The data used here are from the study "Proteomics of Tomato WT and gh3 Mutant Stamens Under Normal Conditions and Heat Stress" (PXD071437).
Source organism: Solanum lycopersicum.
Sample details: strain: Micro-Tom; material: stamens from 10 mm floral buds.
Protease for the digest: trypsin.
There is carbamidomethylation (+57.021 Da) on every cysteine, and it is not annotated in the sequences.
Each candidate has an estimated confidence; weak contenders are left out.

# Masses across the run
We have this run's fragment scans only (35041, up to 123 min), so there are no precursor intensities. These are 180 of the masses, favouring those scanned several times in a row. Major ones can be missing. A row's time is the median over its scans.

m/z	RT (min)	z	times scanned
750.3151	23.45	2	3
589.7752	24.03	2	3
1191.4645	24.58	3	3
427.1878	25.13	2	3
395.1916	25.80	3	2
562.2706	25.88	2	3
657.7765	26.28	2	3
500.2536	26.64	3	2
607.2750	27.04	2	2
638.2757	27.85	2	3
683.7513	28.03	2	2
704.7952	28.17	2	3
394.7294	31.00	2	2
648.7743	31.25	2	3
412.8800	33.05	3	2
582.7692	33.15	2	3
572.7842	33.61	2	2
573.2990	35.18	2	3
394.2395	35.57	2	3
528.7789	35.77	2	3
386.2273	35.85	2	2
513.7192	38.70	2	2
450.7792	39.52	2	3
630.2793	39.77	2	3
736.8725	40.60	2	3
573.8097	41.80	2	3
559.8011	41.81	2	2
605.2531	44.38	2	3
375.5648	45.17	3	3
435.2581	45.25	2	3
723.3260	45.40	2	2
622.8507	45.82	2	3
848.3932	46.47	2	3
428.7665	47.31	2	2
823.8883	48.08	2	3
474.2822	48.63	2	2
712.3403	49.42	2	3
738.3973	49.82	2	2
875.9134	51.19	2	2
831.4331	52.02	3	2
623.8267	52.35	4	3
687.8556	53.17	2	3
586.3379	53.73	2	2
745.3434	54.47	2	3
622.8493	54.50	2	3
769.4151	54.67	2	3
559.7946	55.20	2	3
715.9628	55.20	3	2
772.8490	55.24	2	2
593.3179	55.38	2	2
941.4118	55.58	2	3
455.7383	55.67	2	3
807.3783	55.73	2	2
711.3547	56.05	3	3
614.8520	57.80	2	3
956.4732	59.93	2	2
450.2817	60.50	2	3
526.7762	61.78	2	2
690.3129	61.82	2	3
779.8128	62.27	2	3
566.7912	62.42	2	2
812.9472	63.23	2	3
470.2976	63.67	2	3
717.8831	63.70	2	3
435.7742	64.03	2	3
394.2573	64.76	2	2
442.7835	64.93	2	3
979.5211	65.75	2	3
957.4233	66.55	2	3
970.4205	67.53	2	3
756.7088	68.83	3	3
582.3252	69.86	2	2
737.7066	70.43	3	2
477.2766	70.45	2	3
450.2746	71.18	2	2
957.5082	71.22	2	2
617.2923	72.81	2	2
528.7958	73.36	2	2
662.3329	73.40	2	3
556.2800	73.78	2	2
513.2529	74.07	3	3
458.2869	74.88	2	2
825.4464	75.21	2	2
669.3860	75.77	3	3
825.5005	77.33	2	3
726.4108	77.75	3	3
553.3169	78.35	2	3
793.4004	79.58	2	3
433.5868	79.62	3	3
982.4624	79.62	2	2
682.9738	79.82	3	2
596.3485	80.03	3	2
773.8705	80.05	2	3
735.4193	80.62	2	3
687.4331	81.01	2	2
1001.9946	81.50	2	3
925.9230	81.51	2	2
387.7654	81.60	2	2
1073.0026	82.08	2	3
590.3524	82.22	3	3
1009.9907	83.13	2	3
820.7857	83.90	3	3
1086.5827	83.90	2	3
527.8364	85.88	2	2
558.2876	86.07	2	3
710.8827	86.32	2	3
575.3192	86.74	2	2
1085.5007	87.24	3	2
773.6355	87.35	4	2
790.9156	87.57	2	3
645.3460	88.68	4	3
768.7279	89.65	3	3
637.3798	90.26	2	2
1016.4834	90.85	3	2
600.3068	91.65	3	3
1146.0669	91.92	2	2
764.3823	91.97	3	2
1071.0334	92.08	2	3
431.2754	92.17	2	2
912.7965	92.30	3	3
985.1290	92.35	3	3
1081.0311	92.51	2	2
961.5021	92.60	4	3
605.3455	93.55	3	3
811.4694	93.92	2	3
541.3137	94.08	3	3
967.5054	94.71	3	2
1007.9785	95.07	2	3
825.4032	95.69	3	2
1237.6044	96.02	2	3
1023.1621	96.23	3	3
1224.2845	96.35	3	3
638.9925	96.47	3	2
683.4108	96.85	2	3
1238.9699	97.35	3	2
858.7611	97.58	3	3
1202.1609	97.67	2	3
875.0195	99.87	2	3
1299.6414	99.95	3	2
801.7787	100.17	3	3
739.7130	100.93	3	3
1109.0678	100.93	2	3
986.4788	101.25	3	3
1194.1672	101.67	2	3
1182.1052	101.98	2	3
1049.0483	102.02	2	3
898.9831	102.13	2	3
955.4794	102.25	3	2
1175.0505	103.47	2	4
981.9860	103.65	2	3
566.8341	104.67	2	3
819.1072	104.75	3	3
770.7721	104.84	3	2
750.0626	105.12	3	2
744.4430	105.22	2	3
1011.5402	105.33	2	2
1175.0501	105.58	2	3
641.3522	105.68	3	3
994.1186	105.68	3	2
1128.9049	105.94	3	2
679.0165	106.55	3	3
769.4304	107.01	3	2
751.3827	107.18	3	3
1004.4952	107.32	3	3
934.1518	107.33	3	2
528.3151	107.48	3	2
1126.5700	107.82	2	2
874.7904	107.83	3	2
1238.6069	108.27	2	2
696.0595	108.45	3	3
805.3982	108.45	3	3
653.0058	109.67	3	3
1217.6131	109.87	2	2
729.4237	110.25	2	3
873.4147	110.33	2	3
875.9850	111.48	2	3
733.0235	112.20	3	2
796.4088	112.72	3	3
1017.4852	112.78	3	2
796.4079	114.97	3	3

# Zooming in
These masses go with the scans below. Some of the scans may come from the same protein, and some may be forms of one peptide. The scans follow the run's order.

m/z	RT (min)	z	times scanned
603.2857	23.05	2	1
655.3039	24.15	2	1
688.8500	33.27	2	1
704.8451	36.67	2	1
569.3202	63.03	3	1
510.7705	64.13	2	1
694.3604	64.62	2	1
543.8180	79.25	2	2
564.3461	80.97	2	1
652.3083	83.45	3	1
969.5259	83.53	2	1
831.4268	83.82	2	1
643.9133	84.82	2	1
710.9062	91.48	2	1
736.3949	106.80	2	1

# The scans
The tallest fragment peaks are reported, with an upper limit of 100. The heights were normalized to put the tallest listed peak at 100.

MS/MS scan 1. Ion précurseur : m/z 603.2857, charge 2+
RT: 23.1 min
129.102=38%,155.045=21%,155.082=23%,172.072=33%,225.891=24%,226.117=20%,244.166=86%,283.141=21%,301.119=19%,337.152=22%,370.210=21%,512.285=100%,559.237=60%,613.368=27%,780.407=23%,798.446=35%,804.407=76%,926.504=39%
Leading candidate: GNETPSSTADVK (confidence 0.90)
From: Uncharacterized protein (LOC101257574, A0A3Q7GVQ1)
Fragment annotation: 804.407 is y8+, 559.237 is int. PSSTAD, 129.102 is y1-H2O+, 172.072 is b2+, 155.045 is b2-NH3+, 301.119 is b3+

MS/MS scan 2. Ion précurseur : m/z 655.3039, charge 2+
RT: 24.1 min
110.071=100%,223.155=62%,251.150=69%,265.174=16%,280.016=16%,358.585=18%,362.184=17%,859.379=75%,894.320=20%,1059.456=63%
Leading candidate: HLEAPQEGGEDK (confidence 0.60)
From: Uncharacterized protein (A0A3Q7GSP1), if the peptide is right
Fragment annotation: 110.071 is immonium H, 859.379 is y8+, 251.150 is b2+, 1059.456 is y10+, 223.155 is a2+, 362.184 is b3-H2O+

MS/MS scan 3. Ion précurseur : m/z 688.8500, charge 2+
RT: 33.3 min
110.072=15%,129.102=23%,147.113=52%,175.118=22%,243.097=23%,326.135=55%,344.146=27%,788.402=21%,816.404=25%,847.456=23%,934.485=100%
Leading candidate: (ac)-AETVSGESKAEVK (confidence 0.90)
From: Probable 6-phosphogluconolactonase (LOC101262229, A0A3Q7ID18)
Fragment annotation: 934.485 is y9+, 326.135 is b3-H2O+, 147.113 is y1+, 344.146 is b3+, 129.102 is y1-H2O+, 847.456 is y8+, 243.097 is b2+

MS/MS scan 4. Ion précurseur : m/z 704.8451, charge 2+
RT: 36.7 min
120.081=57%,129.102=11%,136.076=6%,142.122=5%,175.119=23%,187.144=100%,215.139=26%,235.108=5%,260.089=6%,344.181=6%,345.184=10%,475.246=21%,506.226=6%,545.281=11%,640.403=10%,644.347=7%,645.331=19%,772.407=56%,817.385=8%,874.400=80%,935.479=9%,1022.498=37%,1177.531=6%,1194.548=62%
Leading candidate: TIGDSYGAVNQQR (confidence 0.99)
From: Uncharacterized protein (A0A3Q7GSP1)
Fragment annotation: 187.144 is a2+, 1194.548 is y11+, 772.407 is y7+, 1022.498 is y9+, 215.139 is b2+, 175.119 is y1+, 545.281 is y4+, 935.479 is y8+, 644.347 is y5+, 1177.531 is y11-NH3+, 136.076 is immonium Y, 260.089 is int. GDS

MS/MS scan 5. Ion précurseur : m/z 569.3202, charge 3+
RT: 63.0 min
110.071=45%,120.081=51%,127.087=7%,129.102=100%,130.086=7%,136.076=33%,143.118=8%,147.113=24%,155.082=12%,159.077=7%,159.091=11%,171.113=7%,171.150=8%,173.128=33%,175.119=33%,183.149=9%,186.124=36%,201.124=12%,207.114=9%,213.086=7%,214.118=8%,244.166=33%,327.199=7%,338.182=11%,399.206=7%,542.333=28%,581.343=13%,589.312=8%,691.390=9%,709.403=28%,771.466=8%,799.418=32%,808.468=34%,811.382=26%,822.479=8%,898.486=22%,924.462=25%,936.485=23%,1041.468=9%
Leading candidate: VKEEIEAVVQSIHPK (confidence 0.90)
From: Uncharacterized protein (LOC101257574, A0A3Q7GVQ1)
Fragment annotation: 129.102 is y1-H2O+, 110.071 is immonium H, 808.468 is y7+, 244.166 is y2+, 799.418 is b7+, 709.403 is y6+, 147.113 is y1+, 898.486 is b8+, 581.343 is y5+, 338.182 is int. SIH, 691.390 is y6-H2O+, 130.086 is y1-NH3+

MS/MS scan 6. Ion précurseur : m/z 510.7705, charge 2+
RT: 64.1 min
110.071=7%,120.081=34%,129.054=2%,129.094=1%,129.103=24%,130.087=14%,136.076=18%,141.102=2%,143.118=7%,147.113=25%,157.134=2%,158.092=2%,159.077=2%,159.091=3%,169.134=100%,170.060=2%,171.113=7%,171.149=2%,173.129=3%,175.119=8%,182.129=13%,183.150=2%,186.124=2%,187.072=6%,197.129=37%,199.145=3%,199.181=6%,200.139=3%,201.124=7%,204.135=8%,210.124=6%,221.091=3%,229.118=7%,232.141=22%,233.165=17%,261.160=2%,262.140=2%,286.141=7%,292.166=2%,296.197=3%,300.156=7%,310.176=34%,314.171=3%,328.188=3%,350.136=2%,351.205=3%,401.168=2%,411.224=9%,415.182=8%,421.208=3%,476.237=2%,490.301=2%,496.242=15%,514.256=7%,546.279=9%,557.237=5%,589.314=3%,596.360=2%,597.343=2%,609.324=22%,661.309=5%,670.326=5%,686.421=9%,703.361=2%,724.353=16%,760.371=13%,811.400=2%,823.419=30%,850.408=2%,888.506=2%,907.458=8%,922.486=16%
Leading candidate: IGFNIDVDK (confidence 0.95)
From: Bifunctional inhibitor/plant lipid transfer protein/seed storage helical domain-containing protein (LOC101268192, A0A3Q7H2C4)
Fragment annotation: 120.081 is immonium F, 147.113 is y1+, 129.103 is y1-H2O+, 130.087 is y1-NH3+, 907.458 is y8+, 143.118 is a2+, 171.113 is b2+, 589.314 is y5+, 703.361 is y6+, 476.237 is y4+, 262.140 is y2+

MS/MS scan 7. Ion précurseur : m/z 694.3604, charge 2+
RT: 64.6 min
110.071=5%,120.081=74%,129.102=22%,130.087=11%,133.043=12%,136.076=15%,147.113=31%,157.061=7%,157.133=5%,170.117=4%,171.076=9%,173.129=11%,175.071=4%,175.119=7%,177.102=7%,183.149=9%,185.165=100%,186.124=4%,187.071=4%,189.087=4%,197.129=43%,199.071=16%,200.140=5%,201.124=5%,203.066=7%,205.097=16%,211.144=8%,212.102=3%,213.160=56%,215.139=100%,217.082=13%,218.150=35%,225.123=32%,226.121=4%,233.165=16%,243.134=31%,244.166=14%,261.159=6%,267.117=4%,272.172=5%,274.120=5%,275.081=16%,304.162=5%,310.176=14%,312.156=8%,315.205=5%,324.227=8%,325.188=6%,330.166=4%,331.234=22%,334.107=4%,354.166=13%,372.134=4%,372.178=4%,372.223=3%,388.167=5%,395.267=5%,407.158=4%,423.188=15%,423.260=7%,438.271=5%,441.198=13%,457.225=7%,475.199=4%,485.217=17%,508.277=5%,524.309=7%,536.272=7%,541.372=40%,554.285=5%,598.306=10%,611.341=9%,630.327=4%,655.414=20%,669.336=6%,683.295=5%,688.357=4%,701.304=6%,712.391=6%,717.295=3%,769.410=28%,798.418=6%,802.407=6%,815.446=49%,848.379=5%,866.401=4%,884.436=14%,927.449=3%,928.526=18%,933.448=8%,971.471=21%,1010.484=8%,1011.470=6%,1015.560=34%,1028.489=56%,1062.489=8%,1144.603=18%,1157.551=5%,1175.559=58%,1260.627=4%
Leading candidate: VLFGSDGTSTLYK (confidence 0.99)
From: Glutamine cyclotransferase (LOC101264894, A0A3Q7FE00)
Fragment annotation: 185.165 is a2+, 120.081 is immonium F, 1175.559 is y11+, 213.160 is b2+, 1028.489 is y10+, 147.113 is y1+, 769.410 is y7+, 129.102 is y1-H2O+, 971.471 is y9+, 136.076 is immonium Y, 884.436 is y8+, 310.176 is y2+, 130.087 is y1-NH3+, 611.341 is y5+, 1010.484 is y10-H2O+, 423.260 is y3+, 524.309 is y4+, 712.391 is y6+, 1011.470 is y10-NH3+, 1157.551 is y11-H2O+, 407.158 is int. FGSD

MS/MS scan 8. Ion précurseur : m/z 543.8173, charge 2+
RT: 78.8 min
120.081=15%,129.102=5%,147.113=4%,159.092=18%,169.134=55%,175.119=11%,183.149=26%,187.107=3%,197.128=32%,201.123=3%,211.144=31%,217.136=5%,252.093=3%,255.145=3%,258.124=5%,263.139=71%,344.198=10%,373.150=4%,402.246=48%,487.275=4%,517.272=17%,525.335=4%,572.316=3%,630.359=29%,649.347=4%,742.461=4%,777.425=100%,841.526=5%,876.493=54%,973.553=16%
Leading candidate: LPVFLDGGIR (confidence 0.99)
From: (S)-2-hydroxy-acid oxidase (A0A3Q7HLC0)
Fragment annotation: 777.425 is y7+, 169.134 is int. PV-CO, 876.493 is y8+, 402.246 is y4+, 197.128 is int. PV, 211.144 is b2+, 630.359 is y6+, 183.149 is a2+, 517.272 is y5+, 973.553 is y9+, 120.081 is immonium F, 175.119 is y1+, 344.198 is int. PVF, 487.275 is y9++

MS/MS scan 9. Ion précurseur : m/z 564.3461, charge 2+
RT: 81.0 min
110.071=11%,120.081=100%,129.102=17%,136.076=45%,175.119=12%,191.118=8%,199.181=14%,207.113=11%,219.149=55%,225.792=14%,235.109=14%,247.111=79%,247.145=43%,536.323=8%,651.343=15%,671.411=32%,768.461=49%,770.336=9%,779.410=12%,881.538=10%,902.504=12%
Leading candidate: FVLPPNLSLK (confidence 0.90)
From: (S)-2-hydroxy-acid oxidase (A0A3Q7HLC0)
Fragment annotation: 120.081 is immonium F, 219.149 is a2+, 768.461 is y7+, 247.145 is b2+, 671.411 is y6+, 129.102 is y1-H2O+, 651.343 is b6-NH3+, 881.538 is y8+, 536.323 is b5-H2O+

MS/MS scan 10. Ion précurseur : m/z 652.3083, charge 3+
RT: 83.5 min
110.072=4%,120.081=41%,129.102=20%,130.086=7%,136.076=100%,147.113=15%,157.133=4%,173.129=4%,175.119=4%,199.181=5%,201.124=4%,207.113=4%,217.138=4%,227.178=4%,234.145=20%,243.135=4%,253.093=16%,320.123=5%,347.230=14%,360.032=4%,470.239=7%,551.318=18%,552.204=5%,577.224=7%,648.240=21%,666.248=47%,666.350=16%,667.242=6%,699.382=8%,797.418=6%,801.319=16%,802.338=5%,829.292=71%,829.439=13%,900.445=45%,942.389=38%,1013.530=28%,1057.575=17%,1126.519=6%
Leading candidate: DHPDSNYLLAYDGFLSK (confidence 0.99)
From: Probable 6-phosphogluconolactonase (LOC101262229, A0A3Q7ID18)
Fragment annotation: 136.076 is immonium Y, 666.248 is b6+, 900.445 is y8+, 120.081 is immonium F, 942.389 is b8+, 1013.530 is y9+, 648.240 is b6-H2O+, 234.145 is y2+, 129.102 is y1-H2O+, 551.318 is y5+, 666.350 is y6+, 253.093 is b2+, 147.113 is y1+, 347.230 is y3+, 577.224 is int. PDSNY, 130.086 is y1-NH3+, 1126.519 is b10+, 552.204 is b5+, 320.123 is int. DGF, 201.124 is int. LS, 110.072 is immonium H, 173.129 is int. LS-CO

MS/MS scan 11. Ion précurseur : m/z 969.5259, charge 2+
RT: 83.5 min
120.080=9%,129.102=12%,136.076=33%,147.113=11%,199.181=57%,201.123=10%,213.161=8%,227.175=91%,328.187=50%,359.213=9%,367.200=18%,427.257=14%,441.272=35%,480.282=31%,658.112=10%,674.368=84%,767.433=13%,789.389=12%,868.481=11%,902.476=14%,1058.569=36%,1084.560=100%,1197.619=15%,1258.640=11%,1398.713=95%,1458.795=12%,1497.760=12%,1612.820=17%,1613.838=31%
Leading candidate: ILVDVSNIDTTTSVLGYK (confidence 0.99)
From: (S)-2-hydroxy-acid oxidase (A0A3Q7HLC0)
Fragment annotation: 1084.560 is y10+, 1398.713 is y13+, 227.175 is b2+, 199.181 is a2+, 328.187 is int. LVD, 441.272 is b4+, 136.076 is immonium Y, 480.282 is y4+, 367.200 is y3+, 1612.820 is y15+, 1197.619 is y11+, 427.257 is int. LVDV, 767.433 is y7+, 1458.795 is b14+, 129.102 is y1-H2O+, 1497.760 is y14+, 868.481 is y8+, 147.113 is y1+, 213.161 is int. LV

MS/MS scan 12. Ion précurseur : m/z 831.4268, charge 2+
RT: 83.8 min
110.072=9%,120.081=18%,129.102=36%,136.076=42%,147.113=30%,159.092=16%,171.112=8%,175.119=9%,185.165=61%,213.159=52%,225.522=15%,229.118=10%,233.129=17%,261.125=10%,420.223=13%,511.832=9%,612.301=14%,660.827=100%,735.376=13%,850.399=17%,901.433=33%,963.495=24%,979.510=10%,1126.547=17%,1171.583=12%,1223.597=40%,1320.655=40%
Leading candidate: LVEPPYIDSIDWSK (confidence 0.99)
From: Probable 6-phosphogluconolactonase (LOC101262229, A0A3Q7ID18)
Fragment annotation: 660.827 is y11++, 185.165 is a2+, 213.159 is b2+, 136.076 is immonium Y, 1223.597 is y10+, 1320.655 is y11+, 129.102 is y1-H2O+, 147.113 is y1+, 963.495 is y8+, 850.399 is y7+, 1126.547 is y9+, 233.129 is int. PY-CO, 159.092 is immonium W, 612.301 is y10++, 735.376 is y6+, 420.223 is y3+, 229.118 is int. VE, 261.125 is int. PY

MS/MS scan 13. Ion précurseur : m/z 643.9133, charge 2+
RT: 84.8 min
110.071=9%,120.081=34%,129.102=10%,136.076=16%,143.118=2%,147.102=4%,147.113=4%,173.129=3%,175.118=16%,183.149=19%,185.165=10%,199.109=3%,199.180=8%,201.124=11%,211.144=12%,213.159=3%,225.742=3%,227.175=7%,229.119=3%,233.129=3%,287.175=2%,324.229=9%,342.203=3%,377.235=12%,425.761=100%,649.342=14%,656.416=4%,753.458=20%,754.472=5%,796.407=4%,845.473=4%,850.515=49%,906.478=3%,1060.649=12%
Leading candidate: LLPLPPSAPLIR (confidence 0.99)
From: Glutamine cyclotransferase (LOC101264894, A0A3Q7FE00)
Fragment annotation: 425.761 is y8++, 850.515 is y8+, 753.458 is y7+, 183.149 is int. LP-CO, 175.118 is y1+, 377.235 is y7++, 1060.649 is y10+, 211.144 is int. LP, 324.229 is b3+, 199.180 is a2+, 227.175 is b2+, 656.416 is y6+

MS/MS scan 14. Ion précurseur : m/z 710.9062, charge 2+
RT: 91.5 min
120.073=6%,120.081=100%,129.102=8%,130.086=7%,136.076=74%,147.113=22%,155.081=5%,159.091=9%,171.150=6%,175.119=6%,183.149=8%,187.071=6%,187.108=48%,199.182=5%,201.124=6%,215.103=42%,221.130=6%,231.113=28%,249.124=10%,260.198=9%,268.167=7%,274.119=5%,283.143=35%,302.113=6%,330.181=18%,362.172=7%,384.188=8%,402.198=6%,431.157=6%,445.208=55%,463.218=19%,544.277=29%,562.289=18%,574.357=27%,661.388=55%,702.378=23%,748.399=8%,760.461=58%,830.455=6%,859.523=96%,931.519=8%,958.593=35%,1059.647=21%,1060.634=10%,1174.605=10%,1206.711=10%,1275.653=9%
Leading candidate: DVFTVVVSGGSLIK (confidence 0.99)
From: Probable 6-phosphogluconolactonase (LOC101262229, A0A3Q7ID18)
Fragment annotation: 120.081 is immonium F, 859.523 is y9+, 760.461 is y8+, 445.208 is b4-H2O+, 661.388 is y7+, 187.108 is a2+, 215.103 is b2+, 958.593 is y10+, 544.277 is b5-H2O+, 231.113 is int. FT-H2O, 574.357 is y6+, 147.113 is y1+, 1059.647 is y11+, 463.218 is b4+, 562.289 is b5+, 1206.711 is y12+, 249.124 is int. FT, 260.198 is y2+, 129.102 is y1-H2O+, 362.172 is b3+, 130.086 is y1-NH3+, 201.124 is int. TV, 221.130 is int. FT-CO

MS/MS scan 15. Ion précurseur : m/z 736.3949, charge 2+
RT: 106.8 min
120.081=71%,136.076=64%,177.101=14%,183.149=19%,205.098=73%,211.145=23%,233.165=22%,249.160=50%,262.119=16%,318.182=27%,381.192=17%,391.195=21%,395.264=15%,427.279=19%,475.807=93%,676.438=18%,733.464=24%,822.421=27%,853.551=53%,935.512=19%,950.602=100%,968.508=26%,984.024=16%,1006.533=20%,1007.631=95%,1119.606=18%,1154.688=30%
Leading candidate: IYNIFADFVLEK (confidence 0.40)
From: Uncharacterized protein (A0A3Q7FXD3), if the peptide is right
Fragment annotation: 120.081 is immonium F, 136.076 is immonium Y, 249.160 is a2+, 968.508 is y8+, 391.195 is b3+
Probable co-eluting peptide: GFIFGPPIALAIGAK [z=2] - 205.098 is b2+, 318.182 is b3+, 853.551 is y9+, 950.602 is y10+, 1007.631 is y11+, 1154.688 is y12+

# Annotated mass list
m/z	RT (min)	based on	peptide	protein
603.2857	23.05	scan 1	GNETPSSTADVK	Uncharacterized protein (A0A3Q7GVQ1)
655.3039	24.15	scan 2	HLEAPQEGGEDK (uncertain)	Uncharacterized protein (A0A3Q7GSP1), if the peptide is right
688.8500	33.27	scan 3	(ac)-AETVSGESKAEVK	Probable 6-phosphogluconolactonase (A0A3Q7ID18)
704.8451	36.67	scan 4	TIGDSYGAVNQQR	Uncharacterized protein (A0A3Q7GSP1)
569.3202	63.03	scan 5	VKEEIEAVVQSIHPK	Uncharacterized protein (A0A3Q7GVQ1)
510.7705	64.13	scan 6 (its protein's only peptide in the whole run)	IGFNIDVDK	Bifunctional inhibitor/plant lipid transfer protein/seed storage helical domain-containing protein (A0A3Q7H2C4) (rests on one peptide)
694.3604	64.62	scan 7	VLFGSDGTSTLYK	Glutamine cyclotransferase (A0A3Q7FE00)
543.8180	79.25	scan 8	LPVFLDGGIR	(S)-2-hydroxy-acid oxidase (A0A3Q7HLC0)
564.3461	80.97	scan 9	FVLPPNLSLK	(S)-2-hydroxy-acid oxidase (A0A3Q7HLC0)
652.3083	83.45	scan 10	DHPDSNYLLAYDGFLSK	Probable 6-phosphogluconolactonase (A0A3Q7ID18)
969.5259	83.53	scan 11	ILVDVSNIDTTTSVLGYK	(S)-2-hydroxy-acid oxidase (A0A3Q7HLC0)
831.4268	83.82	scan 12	LVEPPYIDSIDWSK	Probable 6-phosphogluconolactonase (A0A3Q7ID18)
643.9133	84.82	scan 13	LLPLPPSAPLIR	Glutamine cyclotransferase (A0A3Q7FE00)
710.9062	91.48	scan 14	DVFTVVVSGGSLIK	Probable 6-phosphogluconolactonase (A0A3Q7ID18)
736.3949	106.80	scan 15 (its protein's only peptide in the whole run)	IYNIFADFVLEK (only a guess)	Uncharacterized protein (A0A3Q7FXD3), if the peptide is right (rests on one peptide)

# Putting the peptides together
- Scans 1 and 5: 2 peptides of Uncharacterized protein (LOC101257574, A0A3Q7GVQ1). These scans cover residues 6-17 and 72-86 of its 87 residues.
- Scans 3, 10, 12 and 14: 4 peptides of Probable 6-phosphogluconolactonase (LOC101262229, A0A3Q7ID18). These scans cover residues 2-14, 42-55, 60-73 and 87-103 of its 257 residues.
- Scans 7 and 13: 2 peptides of Glutamine cyclotransferase (LOC101264894, A0A3Q7FE00). These scans cover residues 156-168 and 273-284 of its 302 residues.
- Scans 8, 9 and 11: 3 peptides of (S)-2-hydroxy-acid oxidase (A0A3Q7HLC0). These scans cover residues 56-73, 177-186 and 281-290 of its 368 residues.